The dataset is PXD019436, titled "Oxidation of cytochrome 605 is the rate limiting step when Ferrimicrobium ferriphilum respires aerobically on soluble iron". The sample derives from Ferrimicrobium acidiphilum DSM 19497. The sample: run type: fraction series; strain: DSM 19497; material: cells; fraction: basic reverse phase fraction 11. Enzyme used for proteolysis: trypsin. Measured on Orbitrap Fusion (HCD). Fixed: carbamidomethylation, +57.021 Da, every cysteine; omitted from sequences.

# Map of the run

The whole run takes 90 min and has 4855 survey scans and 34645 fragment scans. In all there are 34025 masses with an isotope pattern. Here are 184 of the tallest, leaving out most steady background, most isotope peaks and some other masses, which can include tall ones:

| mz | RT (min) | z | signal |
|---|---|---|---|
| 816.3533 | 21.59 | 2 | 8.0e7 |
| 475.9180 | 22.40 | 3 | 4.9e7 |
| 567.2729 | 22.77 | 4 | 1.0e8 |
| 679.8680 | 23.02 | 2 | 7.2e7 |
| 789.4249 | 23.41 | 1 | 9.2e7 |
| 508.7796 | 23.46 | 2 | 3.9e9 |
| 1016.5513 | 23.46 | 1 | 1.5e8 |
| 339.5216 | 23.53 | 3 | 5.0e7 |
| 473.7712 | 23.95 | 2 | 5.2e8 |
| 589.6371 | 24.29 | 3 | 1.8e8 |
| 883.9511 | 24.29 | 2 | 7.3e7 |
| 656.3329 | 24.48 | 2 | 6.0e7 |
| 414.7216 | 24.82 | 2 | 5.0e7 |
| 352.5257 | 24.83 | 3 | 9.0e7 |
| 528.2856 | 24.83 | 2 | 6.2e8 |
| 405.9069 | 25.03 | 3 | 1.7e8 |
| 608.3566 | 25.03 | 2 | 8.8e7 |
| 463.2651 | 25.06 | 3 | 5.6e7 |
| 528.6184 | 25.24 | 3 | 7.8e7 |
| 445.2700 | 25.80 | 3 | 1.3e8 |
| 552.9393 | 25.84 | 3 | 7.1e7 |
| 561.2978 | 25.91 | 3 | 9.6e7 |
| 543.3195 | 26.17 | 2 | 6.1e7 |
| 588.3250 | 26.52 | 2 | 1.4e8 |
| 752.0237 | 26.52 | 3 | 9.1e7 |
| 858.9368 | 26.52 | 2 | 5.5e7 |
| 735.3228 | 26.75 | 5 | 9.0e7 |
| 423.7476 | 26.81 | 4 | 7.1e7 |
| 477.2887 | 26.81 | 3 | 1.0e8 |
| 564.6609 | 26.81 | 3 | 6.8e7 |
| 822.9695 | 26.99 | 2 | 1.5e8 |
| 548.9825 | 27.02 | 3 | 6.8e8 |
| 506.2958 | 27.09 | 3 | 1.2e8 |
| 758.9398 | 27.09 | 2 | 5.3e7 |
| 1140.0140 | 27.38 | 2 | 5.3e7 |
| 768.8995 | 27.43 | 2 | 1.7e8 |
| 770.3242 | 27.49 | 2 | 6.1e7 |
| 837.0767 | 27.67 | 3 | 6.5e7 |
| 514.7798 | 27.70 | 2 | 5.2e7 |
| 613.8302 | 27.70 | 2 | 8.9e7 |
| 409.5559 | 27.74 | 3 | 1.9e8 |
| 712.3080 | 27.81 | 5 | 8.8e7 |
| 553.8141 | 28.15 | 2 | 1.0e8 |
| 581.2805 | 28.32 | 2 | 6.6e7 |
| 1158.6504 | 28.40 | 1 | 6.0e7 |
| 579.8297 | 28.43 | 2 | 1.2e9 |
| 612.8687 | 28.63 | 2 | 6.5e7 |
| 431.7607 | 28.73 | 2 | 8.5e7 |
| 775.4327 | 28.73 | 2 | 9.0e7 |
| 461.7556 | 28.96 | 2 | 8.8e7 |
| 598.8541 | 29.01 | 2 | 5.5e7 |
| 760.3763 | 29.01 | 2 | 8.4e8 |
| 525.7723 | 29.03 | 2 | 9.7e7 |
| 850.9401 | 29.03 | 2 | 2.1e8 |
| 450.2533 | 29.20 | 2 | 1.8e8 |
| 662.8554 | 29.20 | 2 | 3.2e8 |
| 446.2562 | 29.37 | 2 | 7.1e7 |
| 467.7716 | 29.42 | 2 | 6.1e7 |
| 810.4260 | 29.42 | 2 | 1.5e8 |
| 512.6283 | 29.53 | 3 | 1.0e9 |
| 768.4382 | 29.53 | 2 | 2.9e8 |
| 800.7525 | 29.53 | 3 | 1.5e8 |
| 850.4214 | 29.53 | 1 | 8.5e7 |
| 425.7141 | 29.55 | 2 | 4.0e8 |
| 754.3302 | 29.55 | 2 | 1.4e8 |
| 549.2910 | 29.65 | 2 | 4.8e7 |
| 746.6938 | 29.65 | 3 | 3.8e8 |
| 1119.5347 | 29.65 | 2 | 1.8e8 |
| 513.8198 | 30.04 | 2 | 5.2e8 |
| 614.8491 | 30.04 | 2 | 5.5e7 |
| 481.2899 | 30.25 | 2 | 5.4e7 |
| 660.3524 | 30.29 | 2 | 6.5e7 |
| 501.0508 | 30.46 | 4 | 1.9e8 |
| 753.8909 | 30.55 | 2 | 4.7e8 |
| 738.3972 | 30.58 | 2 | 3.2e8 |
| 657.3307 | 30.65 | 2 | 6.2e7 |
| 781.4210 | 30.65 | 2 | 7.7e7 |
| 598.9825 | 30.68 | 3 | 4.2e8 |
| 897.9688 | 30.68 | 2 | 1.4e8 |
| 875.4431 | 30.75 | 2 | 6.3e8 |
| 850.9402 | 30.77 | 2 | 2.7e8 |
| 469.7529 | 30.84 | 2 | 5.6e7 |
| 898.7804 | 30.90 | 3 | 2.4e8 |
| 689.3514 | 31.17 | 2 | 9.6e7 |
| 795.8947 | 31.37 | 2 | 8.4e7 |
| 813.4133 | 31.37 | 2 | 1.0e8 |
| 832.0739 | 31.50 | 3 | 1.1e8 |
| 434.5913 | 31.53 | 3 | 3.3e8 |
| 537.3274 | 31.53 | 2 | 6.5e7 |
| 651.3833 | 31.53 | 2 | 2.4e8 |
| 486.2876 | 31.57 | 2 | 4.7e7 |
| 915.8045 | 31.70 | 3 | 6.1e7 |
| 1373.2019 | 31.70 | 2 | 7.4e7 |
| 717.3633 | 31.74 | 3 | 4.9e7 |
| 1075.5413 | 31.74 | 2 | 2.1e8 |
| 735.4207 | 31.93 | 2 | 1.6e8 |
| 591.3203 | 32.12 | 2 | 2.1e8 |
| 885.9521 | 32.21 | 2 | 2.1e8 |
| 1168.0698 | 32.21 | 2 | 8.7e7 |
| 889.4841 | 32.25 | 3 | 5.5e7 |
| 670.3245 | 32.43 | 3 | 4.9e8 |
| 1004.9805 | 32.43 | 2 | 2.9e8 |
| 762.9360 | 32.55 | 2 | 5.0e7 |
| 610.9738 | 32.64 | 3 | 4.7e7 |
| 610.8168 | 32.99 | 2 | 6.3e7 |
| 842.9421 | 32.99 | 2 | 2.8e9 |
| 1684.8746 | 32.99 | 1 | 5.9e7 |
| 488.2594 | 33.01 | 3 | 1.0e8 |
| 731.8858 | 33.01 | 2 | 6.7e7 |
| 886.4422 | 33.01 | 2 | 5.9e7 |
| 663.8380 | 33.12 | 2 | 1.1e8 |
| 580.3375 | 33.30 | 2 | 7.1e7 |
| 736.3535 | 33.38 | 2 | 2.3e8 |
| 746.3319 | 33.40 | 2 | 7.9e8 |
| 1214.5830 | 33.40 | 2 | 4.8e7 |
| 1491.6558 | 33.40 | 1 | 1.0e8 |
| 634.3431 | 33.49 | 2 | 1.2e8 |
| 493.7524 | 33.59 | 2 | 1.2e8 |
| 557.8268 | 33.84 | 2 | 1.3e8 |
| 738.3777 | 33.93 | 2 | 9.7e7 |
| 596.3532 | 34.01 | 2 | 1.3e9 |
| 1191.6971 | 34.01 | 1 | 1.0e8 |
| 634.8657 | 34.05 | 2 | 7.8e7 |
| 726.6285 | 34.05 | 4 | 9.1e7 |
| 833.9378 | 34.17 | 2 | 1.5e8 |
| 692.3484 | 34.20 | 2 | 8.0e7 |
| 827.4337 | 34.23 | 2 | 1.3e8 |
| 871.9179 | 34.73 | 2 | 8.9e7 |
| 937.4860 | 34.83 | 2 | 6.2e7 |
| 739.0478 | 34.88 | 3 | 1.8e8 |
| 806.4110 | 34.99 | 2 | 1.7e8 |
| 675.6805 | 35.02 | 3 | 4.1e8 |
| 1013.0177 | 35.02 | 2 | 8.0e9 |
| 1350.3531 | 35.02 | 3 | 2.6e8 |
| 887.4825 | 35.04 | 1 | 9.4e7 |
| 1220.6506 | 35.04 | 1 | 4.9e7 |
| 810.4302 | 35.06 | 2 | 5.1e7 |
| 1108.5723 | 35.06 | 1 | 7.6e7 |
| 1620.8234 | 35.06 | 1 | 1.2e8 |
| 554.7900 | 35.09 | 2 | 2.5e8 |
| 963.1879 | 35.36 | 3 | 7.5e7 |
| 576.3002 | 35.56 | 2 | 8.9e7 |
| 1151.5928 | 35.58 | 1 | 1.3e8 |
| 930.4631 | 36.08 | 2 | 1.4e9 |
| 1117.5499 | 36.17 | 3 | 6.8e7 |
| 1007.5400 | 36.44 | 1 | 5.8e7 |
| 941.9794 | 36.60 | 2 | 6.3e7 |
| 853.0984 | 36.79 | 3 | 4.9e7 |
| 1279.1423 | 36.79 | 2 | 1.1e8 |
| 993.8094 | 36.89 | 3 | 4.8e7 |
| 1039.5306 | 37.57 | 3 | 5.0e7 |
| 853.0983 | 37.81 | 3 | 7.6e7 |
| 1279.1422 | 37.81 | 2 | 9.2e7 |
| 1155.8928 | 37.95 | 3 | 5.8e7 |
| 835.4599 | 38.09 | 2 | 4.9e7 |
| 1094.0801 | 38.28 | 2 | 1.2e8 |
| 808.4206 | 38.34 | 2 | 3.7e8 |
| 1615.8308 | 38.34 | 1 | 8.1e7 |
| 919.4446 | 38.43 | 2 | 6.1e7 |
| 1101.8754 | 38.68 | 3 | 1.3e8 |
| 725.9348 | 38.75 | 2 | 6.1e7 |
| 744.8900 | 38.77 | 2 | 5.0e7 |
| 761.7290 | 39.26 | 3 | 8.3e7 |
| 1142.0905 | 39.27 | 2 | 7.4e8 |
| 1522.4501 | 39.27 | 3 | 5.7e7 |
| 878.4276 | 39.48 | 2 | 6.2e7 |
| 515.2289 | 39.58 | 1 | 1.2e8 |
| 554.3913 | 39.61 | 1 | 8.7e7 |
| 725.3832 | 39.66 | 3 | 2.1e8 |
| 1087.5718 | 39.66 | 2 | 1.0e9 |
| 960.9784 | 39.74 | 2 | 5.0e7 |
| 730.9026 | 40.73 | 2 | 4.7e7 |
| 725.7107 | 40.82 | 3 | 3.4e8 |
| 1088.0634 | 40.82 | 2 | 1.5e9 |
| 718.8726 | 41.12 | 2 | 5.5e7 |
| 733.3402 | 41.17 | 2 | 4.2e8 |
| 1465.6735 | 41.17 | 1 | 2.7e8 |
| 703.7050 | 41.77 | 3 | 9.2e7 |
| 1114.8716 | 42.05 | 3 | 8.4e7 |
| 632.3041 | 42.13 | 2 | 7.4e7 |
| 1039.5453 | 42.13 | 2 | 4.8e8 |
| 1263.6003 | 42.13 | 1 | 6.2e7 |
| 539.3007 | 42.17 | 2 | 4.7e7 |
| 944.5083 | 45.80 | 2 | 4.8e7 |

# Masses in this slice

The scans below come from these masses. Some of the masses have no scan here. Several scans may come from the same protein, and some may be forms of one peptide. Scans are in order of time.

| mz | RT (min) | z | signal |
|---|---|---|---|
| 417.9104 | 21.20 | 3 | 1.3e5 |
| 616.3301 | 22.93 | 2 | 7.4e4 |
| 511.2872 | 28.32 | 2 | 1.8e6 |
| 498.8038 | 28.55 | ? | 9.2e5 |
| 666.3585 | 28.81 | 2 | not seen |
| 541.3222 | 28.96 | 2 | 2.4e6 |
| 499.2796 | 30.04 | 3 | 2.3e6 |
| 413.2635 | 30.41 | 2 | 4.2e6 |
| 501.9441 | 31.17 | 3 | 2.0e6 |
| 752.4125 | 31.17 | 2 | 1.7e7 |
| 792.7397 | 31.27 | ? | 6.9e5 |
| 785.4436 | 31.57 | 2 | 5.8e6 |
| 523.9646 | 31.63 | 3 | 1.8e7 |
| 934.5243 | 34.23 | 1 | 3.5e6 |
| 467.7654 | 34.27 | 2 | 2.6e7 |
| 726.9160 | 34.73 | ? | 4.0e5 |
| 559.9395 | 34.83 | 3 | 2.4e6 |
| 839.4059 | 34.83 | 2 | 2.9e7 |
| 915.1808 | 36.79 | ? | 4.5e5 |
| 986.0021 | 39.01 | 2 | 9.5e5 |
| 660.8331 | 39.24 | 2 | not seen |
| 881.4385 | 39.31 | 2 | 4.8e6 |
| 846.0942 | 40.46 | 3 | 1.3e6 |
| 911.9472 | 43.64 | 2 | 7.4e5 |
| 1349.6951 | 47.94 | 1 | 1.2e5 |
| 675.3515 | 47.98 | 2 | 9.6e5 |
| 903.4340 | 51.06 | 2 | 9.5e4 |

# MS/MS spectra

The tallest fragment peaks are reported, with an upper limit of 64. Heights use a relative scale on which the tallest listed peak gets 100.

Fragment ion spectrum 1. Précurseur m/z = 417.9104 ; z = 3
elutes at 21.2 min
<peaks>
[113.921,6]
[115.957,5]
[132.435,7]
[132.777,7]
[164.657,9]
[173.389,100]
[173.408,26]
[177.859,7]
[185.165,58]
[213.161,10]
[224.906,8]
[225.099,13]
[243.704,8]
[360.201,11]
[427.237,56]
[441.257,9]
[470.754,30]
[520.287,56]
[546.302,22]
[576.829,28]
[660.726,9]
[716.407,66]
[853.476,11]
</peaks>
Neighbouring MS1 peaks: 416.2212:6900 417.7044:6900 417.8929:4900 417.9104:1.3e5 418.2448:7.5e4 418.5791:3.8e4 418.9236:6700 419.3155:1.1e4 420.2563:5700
Annotated peaks: 185.165 a2; 213.161 b2; 225.099 int. SH; 360.201 y3; 427.237 y8²⁺; 441.257 y4-H2O; 470.754 y9²⁺; 520.287 y10²⁺; 546.302 y5; 576.829 y11²⁺; 716.407 y7; 853.476 y8
Match: VIVSHGLSVGQR (99%)
Protein: Macrolide export protein MacA (macA, A0A0D8FQC7)

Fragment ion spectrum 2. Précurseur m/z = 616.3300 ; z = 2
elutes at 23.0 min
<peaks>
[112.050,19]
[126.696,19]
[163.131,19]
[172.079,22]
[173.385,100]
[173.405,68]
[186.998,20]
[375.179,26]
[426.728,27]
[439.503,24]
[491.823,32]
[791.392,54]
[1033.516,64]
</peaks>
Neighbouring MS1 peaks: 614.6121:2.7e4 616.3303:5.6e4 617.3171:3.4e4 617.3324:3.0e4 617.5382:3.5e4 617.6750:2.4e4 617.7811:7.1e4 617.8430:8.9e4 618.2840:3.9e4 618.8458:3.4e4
Annotated peaks: 791.392 y8; 1033.516 y10
Match: VVELGSQGSIDK (60%)
Protein: GlmZ(SRNA)-inactivating NTPase (FEAC_13560, A0A0D8FV89), if the peptide is right

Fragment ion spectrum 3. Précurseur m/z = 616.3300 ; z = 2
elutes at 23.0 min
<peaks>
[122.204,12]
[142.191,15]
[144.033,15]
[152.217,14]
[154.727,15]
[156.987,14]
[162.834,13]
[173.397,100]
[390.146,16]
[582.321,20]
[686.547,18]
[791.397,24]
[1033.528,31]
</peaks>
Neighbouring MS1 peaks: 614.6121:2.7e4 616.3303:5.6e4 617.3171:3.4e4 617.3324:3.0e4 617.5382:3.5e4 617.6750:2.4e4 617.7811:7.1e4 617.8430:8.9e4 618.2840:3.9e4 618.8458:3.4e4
Annotated peaks: 791.397 y8; 1033.528 y10
Match: VVELGSQGSIDK (60%)
Protein: GlmZ(SRNA)-inactivating NTPase (FEAC_13560, A0A0D8FV89), if the peptide is right

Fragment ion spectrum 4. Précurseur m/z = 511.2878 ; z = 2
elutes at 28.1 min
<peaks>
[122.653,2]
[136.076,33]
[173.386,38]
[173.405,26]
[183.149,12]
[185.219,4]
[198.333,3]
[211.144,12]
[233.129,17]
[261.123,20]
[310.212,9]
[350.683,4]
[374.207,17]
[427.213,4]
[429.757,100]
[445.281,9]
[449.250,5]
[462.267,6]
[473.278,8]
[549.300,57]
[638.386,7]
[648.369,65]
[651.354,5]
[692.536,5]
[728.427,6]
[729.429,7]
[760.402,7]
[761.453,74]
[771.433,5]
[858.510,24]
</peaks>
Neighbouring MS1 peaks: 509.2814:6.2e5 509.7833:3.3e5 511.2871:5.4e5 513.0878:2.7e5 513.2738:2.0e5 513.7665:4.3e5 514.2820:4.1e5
Annotated peaks: 136.076 Imm-Y; 183.149 int. PL-CO; 211.144 int. PL; 233.129 a2; 261.123 b2; 310.212 int. PLV; 374.207 b3; 429.757 y8²⁺; 445.281 a4; 462.267 y4; 473.278 b4; 549.300 y5; 648.369 y6; 761.453 y7; 858.510 y8
Match: YPLVSSLSR (99%)
Protein: Argininosuccinate synthase (argG, A0A0D8FSV4)

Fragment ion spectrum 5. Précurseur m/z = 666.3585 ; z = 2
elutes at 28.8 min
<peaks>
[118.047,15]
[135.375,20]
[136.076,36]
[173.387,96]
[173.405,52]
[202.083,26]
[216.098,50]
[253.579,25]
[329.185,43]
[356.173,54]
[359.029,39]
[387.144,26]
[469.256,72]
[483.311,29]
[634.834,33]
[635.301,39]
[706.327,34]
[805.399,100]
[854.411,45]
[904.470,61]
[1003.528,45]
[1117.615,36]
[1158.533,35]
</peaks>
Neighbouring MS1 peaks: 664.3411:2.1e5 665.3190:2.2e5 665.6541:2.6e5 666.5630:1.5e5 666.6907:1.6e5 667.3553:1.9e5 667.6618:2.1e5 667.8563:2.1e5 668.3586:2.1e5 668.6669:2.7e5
Annotated peaks: 216.098 b2; 329.185 b3; 635.301 y7; 706.327 y8; 805.399 y9; 904.470 y10; 1003.528 y11
Match: SQLVVVAGMSGAGR (90%)
Protein: GlmZ(SRNA)-inactivating NTPase (FEAC_13560, A0A0D8FV89)

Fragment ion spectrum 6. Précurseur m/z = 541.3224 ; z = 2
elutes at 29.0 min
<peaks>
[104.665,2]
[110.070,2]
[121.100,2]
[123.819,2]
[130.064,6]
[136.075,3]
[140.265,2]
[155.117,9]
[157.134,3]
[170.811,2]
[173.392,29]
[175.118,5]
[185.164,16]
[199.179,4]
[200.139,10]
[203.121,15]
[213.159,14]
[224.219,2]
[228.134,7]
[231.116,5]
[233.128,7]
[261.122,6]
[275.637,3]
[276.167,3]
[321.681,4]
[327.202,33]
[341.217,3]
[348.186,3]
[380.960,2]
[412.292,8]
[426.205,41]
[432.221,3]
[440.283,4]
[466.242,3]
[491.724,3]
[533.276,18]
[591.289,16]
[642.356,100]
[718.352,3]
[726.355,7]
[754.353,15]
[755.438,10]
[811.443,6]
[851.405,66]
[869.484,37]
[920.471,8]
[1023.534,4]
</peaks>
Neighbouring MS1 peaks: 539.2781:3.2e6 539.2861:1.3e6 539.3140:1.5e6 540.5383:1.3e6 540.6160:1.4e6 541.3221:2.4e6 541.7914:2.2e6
Annotated peaks: 185.164 a2; 213.159 b2; 321.681 y5²⁺; 327.202 b3; 341.217 int. LNI; 412.292 a4; 432.221 y3; 440.283 b4; 642.356 y5; 755.438 y6; 869.484 y7
Match: VLNIPLREQ (95%)
Protein: Small ribosomal subunit protein uS4 (rpsD, A0A0D8FYR5)

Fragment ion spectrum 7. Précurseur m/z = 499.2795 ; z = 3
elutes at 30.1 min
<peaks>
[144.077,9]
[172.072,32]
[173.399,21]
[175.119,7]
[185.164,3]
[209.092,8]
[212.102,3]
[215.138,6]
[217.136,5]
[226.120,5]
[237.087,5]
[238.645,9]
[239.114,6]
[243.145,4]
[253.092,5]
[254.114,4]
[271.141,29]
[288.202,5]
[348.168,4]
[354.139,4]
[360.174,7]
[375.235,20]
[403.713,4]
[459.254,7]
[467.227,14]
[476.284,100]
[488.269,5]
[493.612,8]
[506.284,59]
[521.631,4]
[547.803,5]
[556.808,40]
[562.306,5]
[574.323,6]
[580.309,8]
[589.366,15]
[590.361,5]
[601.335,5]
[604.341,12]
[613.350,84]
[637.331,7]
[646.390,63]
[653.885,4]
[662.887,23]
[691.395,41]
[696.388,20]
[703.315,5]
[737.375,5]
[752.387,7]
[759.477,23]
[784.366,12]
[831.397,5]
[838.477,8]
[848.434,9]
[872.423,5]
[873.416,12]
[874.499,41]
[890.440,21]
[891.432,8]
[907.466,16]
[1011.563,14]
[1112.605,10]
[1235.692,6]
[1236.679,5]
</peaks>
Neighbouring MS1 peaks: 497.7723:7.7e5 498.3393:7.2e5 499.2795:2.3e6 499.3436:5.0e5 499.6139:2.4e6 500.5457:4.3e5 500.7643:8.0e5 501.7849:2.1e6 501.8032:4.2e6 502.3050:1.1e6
Annotated peaks: 144.077 a2; 172.072 b2; 175.119 y1; 215.138 int. LT; 238.645 y4²⁺; 239.114 int. TH; 243.145 a3; 253.092 int. HD; 254.114 b3-NH3; 271.141 b3; 288.202 y2; 354.139 int. THD; 360.174 b7-H2O²⁺; 375.235 y3; 459.254 y4-NH3; 467.227 int. LTHD; 476.284 y4; 506.284 y9²⁺; 547.803 y10-H2O²⁺; 556.808 y10²⁺; 589.366 y5; 604.341 y11-H2O²⁺; 613.350 y11²⁺; 646.390 y6; 653.885 y12-H2O²⁺; 662.887 y12²⁺; 691.395 y13²⁺; 759.477 y7; 874.499 y8; 890.440 b9-NH3; 907.466 b9; 1011.563 y9; 1112.605 y10
Match: NGVLTHDLGITSLR (99%)
Protein: Putative aliphatic sulfonates transport permease protein SsuC (ssuC, A0A0D8FUH1)

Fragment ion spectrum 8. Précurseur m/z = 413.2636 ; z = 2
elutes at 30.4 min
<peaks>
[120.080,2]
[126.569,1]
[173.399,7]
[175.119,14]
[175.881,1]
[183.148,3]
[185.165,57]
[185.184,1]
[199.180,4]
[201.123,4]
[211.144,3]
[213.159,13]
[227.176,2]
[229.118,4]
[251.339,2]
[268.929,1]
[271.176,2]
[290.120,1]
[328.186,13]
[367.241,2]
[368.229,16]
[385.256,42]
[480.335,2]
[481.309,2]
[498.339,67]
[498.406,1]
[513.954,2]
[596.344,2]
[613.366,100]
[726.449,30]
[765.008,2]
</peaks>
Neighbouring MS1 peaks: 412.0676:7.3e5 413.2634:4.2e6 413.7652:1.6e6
Annotated peaks: 175.119 y1; 183.148 int. IP-CO; 185.165 a2; 201.123 int. LN[Deamidated]-CO; 211.144 int. IP; 213.159 b2; 229.118 int. LN[Deamidated]; 271.176 y2-NH3; 328.186 b3; 368.229 y3-NH3; 385.256 y3; 481.309 y4-NH3; 498.339 y4; 596.344 y5-NH3; 613.366 y5; 726.449 y6
Match: VLN[Deamidated]IPLR (99%)
Protein: Small ribosomal subunit protein uS4 (rpsD, A0A0D8FYR5)

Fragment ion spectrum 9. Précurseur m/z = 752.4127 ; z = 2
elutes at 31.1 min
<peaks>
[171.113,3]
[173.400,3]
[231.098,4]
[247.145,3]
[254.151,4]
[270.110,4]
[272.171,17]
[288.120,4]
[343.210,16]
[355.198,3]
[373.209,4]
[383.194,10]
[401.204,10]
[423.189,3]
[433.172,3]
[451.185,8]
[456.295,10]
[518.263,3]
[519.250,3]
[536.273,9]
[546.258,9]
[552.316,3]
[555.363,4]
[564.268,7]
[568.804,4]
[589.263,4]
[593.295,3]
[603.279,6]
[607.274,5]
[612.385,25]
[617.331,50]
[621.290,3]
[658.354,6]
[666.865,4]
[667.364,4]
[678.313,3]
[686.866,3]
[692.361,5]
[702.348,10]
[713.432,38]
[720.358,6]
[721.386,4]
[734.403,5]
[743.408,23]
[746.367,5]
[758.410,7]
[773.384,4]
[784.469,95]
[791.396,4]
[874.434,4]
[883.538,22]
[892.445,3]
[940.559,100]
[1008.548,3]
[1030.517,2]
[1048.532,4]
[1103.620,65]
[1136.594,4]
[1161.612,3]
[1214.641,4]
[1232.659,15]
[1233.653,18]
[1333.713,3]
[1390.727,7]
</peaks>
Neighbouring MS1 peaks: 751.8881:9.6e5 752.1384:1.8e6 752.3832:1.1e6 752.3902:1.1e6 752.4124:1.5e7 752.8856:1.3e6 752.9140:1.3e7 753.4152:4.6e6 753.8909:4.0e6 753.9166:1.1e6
Annotated peaks: 171.113 b2; 231.098 int. TE; 254.151 b3-H2O; 270.110 int. GTE-H2O; 272.171 y2; 288.120 int. GTE; 343.210 y3; 373.209 a4; 383.194 b4-H2O; 401.204 b4; 451.185 int. GTEY; 456.295 y4; 536.273 a5; 546.258 b5-H2O; 552.316 y11²⁺; 555.363 y5; 564.268 b5; 593.295 a6; 603.279 b6-H2O; 612.385 y6; 621.290 b6; 658.354 y13-H2O²⁺; 667.364 y13²⁺; 686.866 y14-H2O²⁺; 692.361 a7; 702.348 b7-H2O; 713.432 y7; 720.358 b7; 743.408 precursor-H2O²⁺; 773.384 b8-H2O; 784.469 y8; 791.396 b8; 874.434 b9-H2O; 883.538 y9; 892.445 b9; 940.559 y10; 1030.517 b11-H2O; 1048.532 b11; 1103.620 y11; 1161.612 b12; 1214.641 b13-H2O; 1232.659 b13; 1233.653 b13 isotope; 1333.713 y13; 1390.727 y14
Match: IGTEYGVATGVLAPR (99%)
Protein: Prolyl tripeptidyl peptidase (ptpA2, A0A0D8FVB9)

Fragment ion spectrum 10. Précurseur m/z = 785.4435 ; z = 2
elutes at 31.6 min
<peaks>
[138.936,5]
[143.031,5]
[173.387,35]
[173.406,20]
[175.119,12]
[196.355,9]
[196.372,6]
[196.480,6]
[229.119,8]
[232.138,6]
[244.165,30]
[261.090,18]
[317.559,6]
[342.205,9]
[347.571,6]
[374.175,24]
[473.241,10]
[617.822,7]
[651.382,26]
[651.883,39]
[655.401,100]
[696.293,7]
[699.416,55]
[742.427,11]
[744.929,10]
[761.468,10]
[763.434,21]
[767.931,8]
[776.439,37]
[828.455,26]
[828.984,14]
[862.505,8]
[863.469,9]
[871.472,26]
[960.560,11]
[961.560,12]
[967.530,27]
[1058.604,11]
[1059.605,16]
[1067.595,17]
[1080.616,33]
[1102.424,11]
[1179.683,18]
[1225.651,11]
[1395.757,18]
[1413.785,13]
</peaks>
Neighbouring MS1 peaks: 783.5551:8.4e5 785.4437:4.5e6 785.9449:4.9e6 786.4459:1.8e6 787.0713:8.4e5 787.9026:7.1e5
Annotated peaks: 175.119 y1; 232.138 y2; 261.090 b2; 374.175 b3; 473.241 b4; 655.401 y12²⁺; 699.416 y7; 742.427 b6; 776.439 precursor-H2O²⁺; 828.455 y8; 871.472 b7; 967.530 y9-NH3; 1067.595 b9; 1080.616 y10-NH3; 1179.683 y11-NH3; 1225.651 b11; 1395.757 b13
Match: MELVLREPVTGLGR (99%)
Protein: Large ribosomal subunit protein bL9 (rplI, A0A0D8FVP4)

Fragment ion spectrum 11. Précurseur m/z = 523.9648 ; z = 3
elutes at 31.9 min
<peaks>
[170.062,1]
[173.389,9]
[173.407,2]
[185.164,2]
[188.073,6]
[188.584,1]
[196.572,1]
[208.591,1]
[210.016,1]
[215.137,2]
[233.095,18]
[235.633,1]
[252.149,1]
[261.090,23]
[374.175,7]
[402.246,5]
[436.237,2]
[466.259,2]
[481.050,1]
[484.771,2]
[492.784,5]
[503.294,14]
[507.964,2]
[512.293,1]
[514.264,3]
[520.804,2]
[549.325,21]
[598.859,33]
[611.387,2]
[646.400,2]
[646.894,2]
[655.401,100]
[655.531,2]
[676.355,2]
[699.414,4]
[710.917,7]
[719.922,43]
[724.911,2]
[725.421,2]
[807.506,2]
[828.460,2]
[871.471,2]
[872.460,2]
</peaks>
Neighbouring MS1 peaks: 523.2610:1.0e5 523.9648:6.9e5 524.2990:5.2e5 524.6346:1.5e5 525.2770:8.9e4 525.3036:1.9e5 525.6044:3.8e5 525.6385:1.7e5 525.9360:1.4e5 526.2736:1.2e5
The same neutral mass as scan 10, at another charge and at about the same time. The peaks in common include scan 10's b2, b3, b7, y7, y8 and y12²⁺.
Annotated peaks: 233.095 a2; 252.149 y5²⁺; 261.090 b2; 374.175 b3; 402.246 y4; 436.237 b7²⁺; 492.784 y9²⁺; 503.294 y5; 549.325 y10²⁺; 598.859 y11²⁺; 646.400 y12-H2O²⁺; 646.894 y12-NH3²⁺; 655.401 y12²⁺; 699.414 y7; 710.917 y13-H2O²⁺; 719.922 y13²⁺; 828.460 y8; 871.471 b7
Match: MELVLREPVTGLGR (99%)
Protein: Large ribosomal subunit protein bL9 (rplI, A0A0D8FVP4)

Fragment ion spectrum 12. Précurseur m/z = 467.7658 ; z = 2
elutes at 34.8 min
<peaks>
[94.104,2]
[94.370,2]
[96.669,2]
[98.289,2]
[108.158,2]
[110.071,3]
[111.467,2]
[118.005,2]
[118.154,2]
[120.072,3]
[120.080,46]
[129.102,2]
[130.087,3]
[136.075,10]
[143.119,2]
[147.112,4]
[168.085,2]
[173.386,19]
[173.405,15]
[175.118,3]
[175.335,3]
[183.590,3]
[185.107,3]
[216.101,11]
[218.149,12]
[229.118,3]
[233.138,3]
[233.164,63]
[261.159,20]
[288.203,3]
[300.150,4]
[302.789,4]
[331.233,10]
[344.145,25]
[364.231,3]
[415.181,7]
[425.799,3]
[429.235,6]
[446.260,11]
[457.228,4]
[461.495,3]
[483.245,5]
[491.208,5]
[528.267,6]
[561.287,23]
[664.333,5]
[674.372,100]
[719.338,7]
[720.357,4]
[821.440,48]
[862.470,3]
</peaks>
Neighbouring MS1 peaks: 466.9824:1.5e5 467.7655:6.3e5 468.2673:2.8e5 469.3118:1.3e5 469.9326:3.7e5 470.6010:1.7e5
Annotated peaks: 120.080 Imm-F; 129.102 y1-H2O; 130.087 y1-NH3; 147.112 y1; 218.149 y2; 229.118 int. LD; 233.164 a2; 261.159 b2; 331.233 y3; 344.145 int. LDD; 415.181 int. DDLA; 429.235 y4-NH3; 446.260 y4; 457.228 int. LDDL; 561.287 y5; 674.372 y6; 821.440 y7
Match: LFLDDLAK (99%)
Protein: RNA polymerase sigma factor SigA (sigA, A0A0D8FTL8)

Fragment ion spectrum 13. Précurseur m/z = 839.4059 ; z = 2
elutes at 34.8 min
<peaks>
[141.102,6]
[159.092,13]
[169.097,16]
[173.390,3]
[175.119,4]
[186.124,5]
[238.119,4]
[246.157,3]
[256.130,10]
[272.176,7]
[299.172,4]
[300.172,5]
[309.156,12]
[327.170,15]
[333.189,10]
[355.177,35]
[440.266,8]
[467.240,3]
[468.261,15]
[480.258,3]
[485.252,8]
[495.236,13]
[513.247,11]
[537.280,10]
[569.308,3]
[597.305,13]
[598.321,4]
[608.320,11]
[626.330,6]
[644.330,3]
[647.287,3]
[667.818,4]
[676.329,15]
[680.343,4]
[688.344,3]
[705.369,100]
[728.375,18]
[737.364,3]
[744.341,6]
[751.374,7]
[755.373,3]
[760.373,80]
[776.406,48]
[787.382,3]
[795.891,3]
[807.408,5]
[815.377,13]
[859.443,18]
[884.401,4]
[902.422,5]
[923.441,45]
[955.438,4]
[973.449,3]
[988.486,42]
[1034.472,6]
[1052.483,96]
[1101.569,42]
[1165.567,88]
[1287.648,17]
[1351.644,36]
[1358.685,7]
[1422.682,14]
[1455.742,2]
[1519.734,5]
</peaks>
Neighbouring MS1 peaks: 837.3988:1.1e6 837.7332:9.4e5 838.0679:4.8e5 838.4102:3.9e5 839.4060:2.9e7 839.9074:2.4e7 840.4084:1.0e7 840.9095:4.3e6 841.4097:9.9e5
Annotated peaks: 141.102 int. AP-CO; 159.092 Imm-W; 169.097 int. AP; 175.119 y1; 238.119 b3-H2O; 246.157 y2; 256.130 b3; 272.176 int. WL-CO; 299.172 a4; 300.172 int. WL; 309.156 b4-H2O; 327.170 b4; 333.189 y3; 355.177 int. PAW; 468.261 int. PAWL; 480.258 y4; 485.252 a5; 495.236 b5-H2O; 513.247 b5; 537.280 y5; 597.305 int. PAWLE; 608.320 y6; 626.330 b6; 644.330 y12-CH4SO²⁺; 667.818 y12-NH3²⁺; 676.329 y12²⁺; 688.344 y7-NH3; 705.369 y7; 728.375 y14-CH4SO²⁺; 737.364 b7-H2O; 744.341 int. PAWLEM[Oxidation]; 751.374 y14-H2O²⁺; 755.373 b7; 760.373 y14²⁺; 776.406 y8; 787.382 y15-NH3²⁺; 795.891 y15²⁺; 807.408 precursor-CH4SO²⁺; 859.443 y9-CH4SO; 884.401 b8-H2O; 923.441 y9; 955.438 b9-H2O; 973.449 b9; 988.486 y10-CH4SO; 1034.472 y10-H2O; 1052.483 y10; 1101.569 y11-CH4SO; 1165.567 y11; 1287.648 y12-CH4SO; 1351.644 y12; 1358.685 y13-CH4SO; 1422.682 y13; 1455.742 y14-CH4SO; 1519.734 y14
Match: SAPAWLEM[Oxidation]APAGFSAR (99%)
Protein: Small ribosomal subunit protein uS4 (rpsD, A0A0D8FYR5)

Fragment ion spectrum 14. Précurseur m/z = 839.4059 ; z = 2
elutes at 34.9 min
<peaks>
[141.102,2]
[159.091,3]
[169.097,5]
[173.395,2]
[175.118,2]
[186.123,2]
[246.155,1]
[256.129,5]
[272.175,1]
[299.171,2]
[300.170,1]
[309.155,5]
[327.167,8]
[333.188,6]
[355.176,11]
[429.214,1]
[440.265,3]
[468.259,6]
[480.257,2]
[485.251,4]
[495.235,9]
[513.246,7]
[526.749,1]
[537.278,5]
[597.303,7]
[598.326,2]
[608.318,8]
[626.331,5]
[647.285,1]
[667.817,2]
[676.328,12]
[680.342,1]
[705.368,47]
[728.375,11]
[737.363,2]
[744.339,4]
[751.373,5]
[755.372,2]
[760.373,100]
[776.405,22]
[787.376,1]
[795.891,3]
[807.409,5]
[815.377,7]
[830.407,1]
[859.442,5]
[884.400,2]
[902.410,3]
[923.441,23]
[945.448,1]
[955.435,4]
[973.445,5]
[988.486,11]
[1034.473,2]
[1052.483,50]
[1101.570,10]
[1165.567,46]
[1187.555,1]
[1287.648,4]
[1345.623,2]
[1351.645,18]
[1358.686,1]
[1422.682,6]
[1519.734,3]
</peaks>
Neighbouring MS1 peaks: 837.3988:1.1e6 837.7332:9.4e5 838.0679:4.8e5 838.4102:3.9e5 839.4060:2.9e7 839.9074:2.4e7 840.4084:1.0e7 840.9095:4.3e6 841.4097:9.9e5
Same precursor as scan 13 and at about the same time. The peaks in common include scan 13's y10, y11, y12, y12²⁺, y13, y14, y14²⁺ and y15²⁺.
Annotated peaks: 141.102 int. AP-CO; 159.091 Imm-W; 169.097 int. AP; 175.118 y1; 246.155 y2; 256.129 b3; 272.175 int. WL-CO; 299.171 a4; 300.170 int. WL; 309.155 b4-H2O; 327.167 b4; 333.188 y3; 355.176 int. PAW; 429.214 int. WLE; 468.259 int. PAWL; 480.257 y4; 485.251 a5; 495.235 b5-H2O; 513.246 b5; 526.749 y10²⁺; 537.278 y5; 597.303 int. PAWLE; 608.318 y6; 626.331 b6; 667.817 y12-NH3²⁺; 676.328 y12²⁺; 705.368 y7; 728.375 y14-CH4SO²⁺; 737.363 b7-H2O; 744.339 int. PAWLEM[Oxidation]; 751.373 y14-H2O²⁺; 755.372 b7; 760.373 y14²⁺; 776.405 y8; 787.376 y15-NH3²⁺; 795.891 y15²⁺; 807.409 precursor-CH4SO²⁺; 830.407 precursor-H2O²⁺; 859.442 y9-CH4SO; 884.400 b8-H2O; 902.410 b8; 923.441 y9; 945.448 a9; 955.435 b9-H2O; 973.445 b9; 988.486 y10-CH4SO; 1034.473 y10-H2O; 1052.483 y10; 1101.570 y11-CH4SO; 1165.567 y11; 1287.648 y12-CH4SO; 1345.623 b13; 1351.645 y12; 1358.686 y13-CH4SO; 1422.682 y13; 1519.734 y14
Match: SAPAWLEM[Oxidation]APAGFSAR (99%)
Protein: Small ribosomal subunit protein uS4 (rpsD, A0A0D8FYR5)

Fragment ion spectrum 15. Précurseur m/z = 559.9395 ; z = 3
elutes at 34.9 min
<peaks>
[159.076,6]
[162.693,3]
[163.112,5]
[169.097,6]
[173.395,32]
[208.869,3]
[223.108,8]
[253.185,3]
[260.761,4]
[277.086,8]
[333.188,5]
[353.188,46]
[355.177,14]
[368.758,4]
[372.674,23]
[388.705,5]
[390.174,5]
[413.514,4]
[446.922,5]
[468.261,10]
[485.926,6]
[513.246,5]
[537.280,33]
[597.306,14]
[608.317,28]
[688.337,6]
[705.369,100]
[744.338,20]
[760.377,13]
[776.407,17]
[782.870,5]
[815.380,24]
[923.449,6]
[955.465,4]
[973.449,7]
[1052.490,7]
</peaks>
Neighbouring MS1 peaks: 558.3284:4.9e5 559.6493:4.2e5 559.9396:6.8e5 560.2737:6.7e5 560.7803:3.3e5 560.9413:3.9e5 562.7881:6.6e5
The same neutral mass as scan 13, at another charge and at about the same time. Shared peaks include that scan's y3, y5, y6, y7, y8, y9, y10 and y14²⁺.
Annotated peaks: 159.076 b2; 169.097 int. AP; 277.086 int. EM[Oxidation]; 333.188 y3; 353.188 y7²⁺; 355.177 int. PAW; 388.705 y8²⁺; 468.261 int. PAWL; 513.246 b5; 537.280 y5; 597.306 int. PAWLE; 608.317 y6; 688.337 y7-NH3; 705.369 y7; 744.338 int. PAWLEM[Oxidation]; 760.377 y14²⁺; 776.407 y8; 923.449 y9; 973.449 b9; 1052.490 y10
Match: SAPAWLEM[Oxidation]APAGFSAR (99%)
Protein: Small ribosomal subunit protein uS4 (rpsD, A0A0D8FYR5)

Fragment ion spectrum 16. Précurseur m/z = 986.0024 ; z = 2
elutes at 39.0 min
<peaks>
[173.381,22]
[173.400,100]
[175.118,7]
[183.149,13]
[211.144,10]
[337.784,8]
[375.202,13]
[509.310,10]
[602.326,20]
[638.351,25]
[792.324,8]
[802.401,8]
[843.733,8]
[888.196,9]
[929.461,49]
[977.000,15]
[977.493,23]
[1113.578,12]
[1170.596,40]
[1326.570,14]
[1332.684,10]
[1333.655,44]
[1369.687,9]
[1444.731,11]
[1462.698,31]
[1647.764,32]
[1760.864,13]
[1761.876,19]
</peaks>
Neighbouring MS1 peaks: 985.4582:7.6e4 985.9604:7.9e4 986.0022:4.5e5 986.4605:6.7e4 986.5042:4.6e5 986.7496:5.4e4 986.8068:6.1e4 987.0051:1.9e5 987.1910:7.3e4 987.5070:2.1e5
Annotated peaks: 175.118 y1; 183.149 a2; 211.144 b2; 375.202 y3; 509.310 b5; 602.326 y5; 638.351 b6; 929.461 y16²⁺; 977.000 precursor-H2O²⁺; 977.493 precursor-NH3²⁺; 1113.578 y9; 1170.596 y10; 1333.655 y11; 1369.687 b12; 1462.698 y12; 1647.764 y14; 1760.864 y15; 1761.876 y15 isotope
Match: LPLGQEYGQ[Deamidated]PWVNLAER (90%)
Protein: Prolyl tripeptidyl peptidase (ptpA2, A0A0D8FVB9)

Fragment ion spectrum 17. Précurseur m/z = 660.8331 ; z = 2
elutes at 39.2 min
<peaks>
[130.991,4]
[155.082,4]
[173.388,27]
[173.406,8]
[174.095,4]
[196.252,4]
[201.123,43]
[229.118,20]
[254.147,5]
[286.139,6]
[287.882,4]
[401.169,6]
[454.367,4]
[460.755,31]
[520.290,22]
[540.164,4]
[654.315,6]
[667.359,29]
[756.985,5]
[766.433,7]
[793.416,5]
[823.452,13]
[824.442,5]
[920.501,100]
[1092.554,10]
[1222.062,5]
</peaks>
Annotated peaks: 155.082 int. PG; 201.123 a2; 229.118 b2; 286.139 b3; 401.169 b4; 460.755 y8²⁺; 520.290 y4; 654.315 b7; 667.359 y5; 766.433 y6; 823.452 y7; 920.501 y8; 1092.554 y10
Match: DLGDPGVFPFTR (99%)
Protein: Methylmalonyl-CoA mutase (scpA1, A0A0D8FXW3)

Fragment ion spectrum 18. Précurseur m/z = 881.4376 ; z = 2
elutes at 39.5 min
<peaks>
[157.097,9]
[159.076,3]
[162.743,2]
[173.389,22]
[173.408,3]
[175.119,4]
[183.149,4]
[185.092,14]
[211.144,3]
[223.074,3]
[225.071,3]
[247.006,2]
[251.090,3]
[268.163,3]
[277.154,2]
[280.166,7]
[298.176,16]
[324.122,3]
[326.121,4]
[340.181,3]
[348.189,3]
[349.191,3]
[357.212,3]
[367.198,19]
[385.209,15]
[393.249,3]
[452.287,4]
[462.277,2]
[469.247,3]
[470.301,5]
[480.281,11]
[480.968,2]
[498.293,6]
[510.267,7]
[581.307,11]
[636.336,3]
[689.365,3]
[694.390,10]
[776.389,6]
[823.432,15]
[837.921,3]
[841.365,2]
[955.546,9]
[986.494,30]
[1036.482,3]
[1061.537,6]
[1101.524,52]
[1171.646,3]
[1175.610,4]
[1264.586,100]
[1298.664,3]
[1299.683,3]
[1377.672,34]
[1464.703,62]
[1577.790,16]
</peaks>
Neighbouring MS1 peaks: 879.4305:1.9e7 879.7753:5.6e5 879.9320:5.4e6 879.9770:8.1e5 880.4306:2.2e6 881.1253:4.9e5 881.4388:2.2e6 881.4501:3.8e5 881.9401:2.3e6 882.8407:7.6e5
Annotated peaks: 157.097 a2; 175.119 y1; 183.149 int. PL-CO; 185.092 b2; 211.144 int. PL; 277.154 int. LY; 280.166 b3-H2O; 298.176 b3; 357.212 a4; 367.198 b4-H2O; 385.209 b4; 470.301 a5; 480.281 b5-H2O; 498.293 b5; 510.267 y4; 581.307 y5; 694.390 y6; 776.389 b7; 823.432 y7; 837.921 y14²⁺; 986.494 y8; 1101.524 y9; 1264.586 y10; 1377.672 y11; 1464.703 y12; 1577.790 y13
Match: SPLSLYDYELATYAR (99%)
Protein: Argininosuccinate synthase (argG, A0A0D8FSV4)

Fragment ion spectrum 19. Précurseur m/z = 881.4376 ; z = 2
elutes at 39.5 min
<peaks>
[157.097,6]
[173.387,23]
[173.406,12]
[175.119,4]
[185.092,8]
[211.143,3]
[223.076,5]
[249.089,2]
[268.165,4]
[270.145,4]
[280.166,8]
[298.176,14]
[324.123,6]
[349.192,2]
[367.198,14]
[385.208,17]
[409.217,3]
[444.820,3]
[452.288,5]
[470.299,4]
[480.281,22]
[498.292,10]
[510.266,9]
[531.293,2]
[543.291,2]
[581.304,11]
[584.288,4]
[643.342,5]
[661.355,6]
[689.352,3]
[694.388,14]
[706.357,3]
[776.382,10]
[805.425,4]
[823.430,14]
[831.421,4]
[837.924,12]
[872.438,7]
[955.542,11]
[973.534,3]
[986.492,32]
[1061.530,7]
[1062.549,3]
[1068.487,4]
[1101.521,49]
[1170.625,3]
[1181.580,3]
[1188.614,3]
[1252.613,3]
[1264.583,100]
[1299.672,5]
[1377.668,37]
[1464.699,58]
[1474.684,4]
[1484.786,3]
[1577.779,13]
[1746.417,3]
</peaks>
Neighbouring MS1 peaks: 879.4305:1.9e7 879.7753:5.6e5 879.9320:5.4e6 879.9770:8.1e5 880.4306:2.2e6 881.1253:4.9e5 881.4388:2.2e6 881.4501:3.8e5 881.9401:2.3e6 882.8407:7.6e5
The same precursor as scan 18 and at about the same time. The peaks in common include that scan's y7, y8, y9, y10, y11, y12, y13 and y14²⁺.
Annotated peaks: 157.097 a2; 175.119 y1; 185.092 b2; 211.143 int. PL; 280.166 b3-H2O; 298.176 b3; 367.198 b4-H2O; 385.208 b4; 409.217 y3; 470.299 a5; 480.281 b5-H2O; 498.292 b5; 510.266 y4; 581.304 y5; 643.342 b6-H2O; 661.355 b6; 689.352 int. PLSLYD; 694.388 y6; 776.382 b7; 805.425 y7-H2O; 823.430 y7; 837.924 y14²⁺; 872.438 precursor-H2O²⁺; 986.492 y8; 1068.487 b9; 1101.521 y9; 1181.580 b10; 1252.613 b11; 1264.583 y10; 1377.668 y11; 1464.699 y12; 1577.779 y13
Match: SPLSLYDYELATYAR (99%)
Protein: Argininosuccinate synthase (argG, A0A0D8FSV4)

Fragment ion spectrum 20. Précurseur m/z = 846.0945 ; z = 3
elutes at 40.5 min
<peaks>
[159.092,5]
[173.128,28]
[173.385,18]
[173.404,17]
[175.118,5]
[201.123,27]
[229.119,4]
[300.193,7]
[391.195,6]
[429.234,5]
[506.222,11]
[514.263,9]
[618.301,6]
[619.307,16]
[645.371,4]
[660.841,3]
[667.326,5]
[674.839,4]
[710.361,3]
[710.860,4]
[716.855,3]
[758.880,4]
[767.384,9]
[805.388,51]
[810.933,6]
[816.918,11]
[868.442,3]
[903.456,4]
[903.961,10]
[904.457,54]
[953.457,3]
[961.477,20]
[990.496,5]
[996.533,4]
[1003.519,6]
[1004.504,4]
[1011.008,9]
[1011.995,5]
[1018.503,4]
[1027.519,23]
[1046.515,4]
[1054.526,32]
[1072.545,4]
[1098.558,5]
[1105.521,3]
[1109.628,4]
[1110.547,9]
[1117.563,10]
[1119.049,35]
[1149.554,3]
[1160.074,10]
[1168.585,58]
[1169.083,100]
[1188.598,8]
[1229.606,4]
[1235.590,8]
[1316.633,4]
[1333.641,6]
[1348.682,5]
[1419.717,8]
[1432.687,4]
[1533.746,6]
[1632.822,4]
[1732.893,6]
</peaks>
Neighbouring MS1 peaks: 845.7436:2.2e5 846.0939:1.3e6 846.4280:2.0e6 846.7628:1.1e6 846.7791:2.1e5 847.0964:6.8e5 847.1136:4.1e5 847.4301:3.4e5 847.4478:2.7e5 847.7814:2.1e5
Annotated peaks: 159.092 Imm-W; 173.128 a2; 175.118 y1; 201.123 b2; 229.119 int. VE; 300.193 b3; 391.195 y3; 429.234 b4; 506.222 y4; 618.301 b11²⁺; 619.307 y5; 674.839 b12²⁺; 710.361 b13²⁺; 710.860 b13²⁺ isotope; 758.880 b14-NH3²⁺; 767.384 b14²⁺; 805.388 y6; 810.933 y13²⁺; 816.918 b15²⁺; 868.442 y14²⁺; 903.961 y15²⁺; 904.457 y7; 961.477 y16²⁺; 1003.519 y8; 1011.008 y17²⁺; 1054.526 y18²⁺; 1072.545 b10; 1110.547 y19-NH3²⁺; 1117.563 y9; 1119.049 y19²⁺; 1160.074 y20-NH3²⁺; 1168.585 y20²⁺; 1169.083 y20²⁺ isotope; 1188.598 y10; 1235.590 b11; 1348.682 b12; 1419.717 b13; 1533.746 b14; 1632.822 b15
Match: TVVESVDADRYLANVVWLDTDR (99%)
Protein: Prolyl tripeptidyl peptidase (ptpA2, A0A0D8FVB9)

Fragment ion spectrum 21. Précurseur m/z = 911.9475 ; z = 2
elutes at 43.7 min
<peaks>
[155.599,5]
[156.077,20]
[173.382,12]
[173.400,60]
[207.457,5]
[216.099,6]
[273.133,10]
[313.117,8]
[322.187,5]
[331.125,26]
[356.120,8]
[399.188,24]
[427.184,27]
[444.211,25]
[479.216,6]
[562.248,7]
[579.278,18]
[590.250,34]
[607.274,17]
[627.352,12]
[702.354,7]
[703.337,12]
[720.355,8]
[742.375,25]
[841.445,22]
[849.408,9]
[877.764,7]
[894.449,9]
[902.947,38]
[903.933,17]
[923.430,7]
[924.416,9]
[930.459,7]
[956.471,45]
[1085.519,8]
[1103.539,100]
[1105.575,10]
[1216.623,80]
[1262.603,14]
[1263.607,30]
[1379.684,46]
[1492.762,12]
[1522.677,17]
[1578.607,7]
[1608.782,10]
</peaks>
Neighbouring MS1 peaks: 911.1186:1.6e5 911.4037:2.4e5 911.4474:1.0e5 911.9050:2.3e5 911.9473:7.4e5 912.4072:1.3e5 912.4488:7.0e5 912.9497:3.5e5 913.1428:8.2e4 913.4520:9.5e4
Annotated peaks: 156.077 y1; 216.099 b2; 313.117 b3-H2O; 331.125 b3; 427.184 b4-NH3; 444.211 b4; 479.216 int. SDLY; 579.278 a5; 590.250 b5-NH3; 607.274 b5; 627.352 y6; 702.354 b6-H2O; 703.337 b6-NH3; 720.355 b6; 742.375 y7; 841.445 y8; 849.408 b7-H2O; 902.947 precursor-H2O²⁺; 956.471 y9; 1085.519 y10-H2O; 1103.539 y10; 1216.623 y11; 1379.684 y12; 1492.762 y13
Match: QSDLYLFDVDTGSLLH (99%)
Protein: Trehalose import ATP-binding protein SugC (sugC2, A0A0D8FRC8)

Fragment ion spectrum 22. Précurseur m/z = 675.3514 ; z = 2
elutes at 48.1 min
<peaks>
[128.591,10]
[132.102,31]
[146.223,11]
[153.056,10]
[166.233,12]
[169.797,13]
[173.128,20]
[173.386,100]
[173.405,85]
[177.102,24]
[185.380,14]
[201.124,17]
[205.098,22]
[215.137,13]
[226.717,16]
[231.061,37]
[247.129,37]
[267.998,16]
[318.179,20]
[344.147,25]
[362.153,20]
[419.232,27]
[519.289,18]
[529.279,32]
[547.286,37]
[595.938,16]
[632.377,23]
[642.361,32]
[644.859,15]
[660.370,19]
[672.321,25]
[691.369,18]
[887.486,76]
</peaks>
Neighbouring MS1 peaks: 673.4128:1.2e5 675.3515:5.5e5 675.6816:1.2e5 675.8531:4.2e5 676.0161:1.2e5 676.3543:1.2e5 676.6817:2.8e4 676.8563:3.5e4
Annotated peaks: 132.102 y1; 177.102 a2; 205.098 b2; 247.129 y2; 318.179 b3; 344.147 y3-H2O; 362.153 y3; 419.232 b4; 519.289 a6; 529.279 b6-H2O; 547.286 b6; 632.377 a7; 642.361 b7-H2O; 660.370 b7; 672.321 y6-H2O
Match: GFLTGAIQSIDDL (99%)
Protein: General stress protein 69 (yhdN3, A0A0D8FR33)

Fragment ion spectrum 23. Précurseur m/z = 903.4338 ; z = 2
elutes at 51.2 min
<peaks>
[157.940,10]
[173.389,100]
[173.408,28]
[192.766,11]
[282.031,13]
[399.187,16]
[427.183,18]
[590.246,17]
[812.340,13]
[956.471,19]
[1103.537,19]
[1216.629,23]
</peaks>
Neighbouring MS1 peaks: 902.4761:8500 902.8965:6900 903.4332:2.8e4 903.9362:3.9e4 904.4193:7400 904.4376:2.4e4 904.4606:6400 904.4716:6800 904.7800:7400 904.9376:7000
Relative to scan 21, this peptide measures about 17.03 Da lighter. Shared peaks include that scan's y9, y10 and y11. Moved by the same mass: scan 21's b4 to 427.183, b5 to 590.246.
Annotated peaks: 399.187 a4; 427.183 b4; 590.246 b5; 956.471 y9; 1103.537 y10; 1216.629 y11
Match: [Gln->pyro-Glu]-QSDLYLFDVDTGSLLH (90%)
Protein: Trehalose import ATP-binding protein SugC (sugC2, A0A0D8FRC8)

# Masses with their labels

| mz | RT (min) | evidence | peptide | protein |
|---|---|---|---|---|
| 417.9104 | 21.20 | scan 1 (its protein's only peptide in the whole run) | VIVSHGLSVGQR | macA (rests on one peptide) |
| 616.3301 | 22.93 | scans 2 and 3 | VVELGSQGSIDK (uncertain) | GlmZ(SRNA)-inactivating NTPase (A0A0D8FV89), if the peptide is right |
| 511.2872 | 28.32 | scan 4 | YPLVSSLSR | argG |
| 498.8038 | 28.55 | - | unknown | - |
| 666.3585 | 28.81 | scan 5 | SQLVVVAGMSGAGR | GlmZ(SRNA)-inactivating NTPase (A0A0D8FV89) |
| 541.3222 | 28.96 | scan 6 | VLNIPLREQ | rpsD |
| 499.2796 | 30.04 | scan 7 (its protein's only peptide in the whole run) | NGVLTHDLGITSLR | ssuC (rests on one peptide) |
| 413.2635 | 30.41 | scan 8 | VLN[Deamidated]IPLR | rpsD |
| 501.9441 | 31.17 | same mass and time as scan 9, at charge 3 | IGTEYGVATGVLAPR | ptpA2 |
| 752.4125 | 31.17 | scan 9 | IGTEYGVATGVLAPR | ptpA2 |
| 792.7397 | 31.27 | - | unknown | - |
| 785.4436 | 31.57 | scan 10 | MELVLREPVTGLGR | rplI |
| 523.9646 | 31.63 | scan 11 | MELVLREPVTGLGR | rplI |
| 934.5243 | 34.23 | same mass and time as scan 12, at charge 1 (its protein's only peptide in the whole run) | LFLDDLAK | sigA (rests on one peptide) |
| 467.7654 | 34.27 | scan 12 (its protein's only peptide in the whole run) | LFLDDLAK | sigA (rests on one peptide) |
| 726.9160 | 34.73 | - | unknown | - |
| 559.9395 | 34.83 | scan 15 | SAPAWLEM[Oxidation]APAGFSAR | rpsD |
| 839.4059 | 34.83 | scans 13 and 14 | SAPAWLEM[Oxidation]APAGFSAR | rpsD |
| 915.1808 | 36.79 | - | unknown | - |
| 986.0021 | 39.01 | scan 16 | LPLGQEYGQ[Deamidated]PWVNLAER | ptpA2 |
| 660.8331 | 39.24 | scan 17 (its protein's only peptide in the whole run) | DLGDPGVFPFTR | scpA1 (rests on one peptide) |
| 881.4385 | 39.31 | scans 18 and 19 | SPLSLYDYELATYAR | argG |
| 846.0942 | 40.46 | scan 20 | TVVESVDADRYLANVVWLDTDR | ptpA2 |
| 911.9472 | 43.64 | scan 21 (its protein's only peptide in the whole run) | QSDLYLFDVDTGSLLH | sugC2 (rests on one peptide) |
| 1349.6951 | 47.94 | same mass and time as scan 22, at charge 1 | GFLTGAIQSIDDL | yhdN3 |
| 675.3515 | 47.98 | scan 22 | GFLTGAIQSIDDL | yhdN3 |
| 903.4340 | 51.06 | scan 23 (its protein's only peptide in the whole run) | [Gln->pyro-Glu]-QSDLYLFDVDTGSLLH | sugC2 (rests on one peptide) |

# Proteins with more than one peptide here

- Scans 4, 18 and 19: 2 peptides of Argininosuccinate synthase (argG, A0A0D8FSV4). These scans cover residues 86-94 and 351-365 of its 397 residues.
- Scans 6, 8, 13, 14 and 15: 3 peptides of Small ribosomal subunit protein uS4 (rpsD, A0A0D8FYR5). These scans cover residues 168-192 of its 208 residues.
- Scans 9, 16 and 20: 3 peptides of Prolyl tripeptidyl peptidase (ptpA2, A0A0D8FVB9). These scans cover residues 245-266, 292-308 and 384-398 of its 697 residues.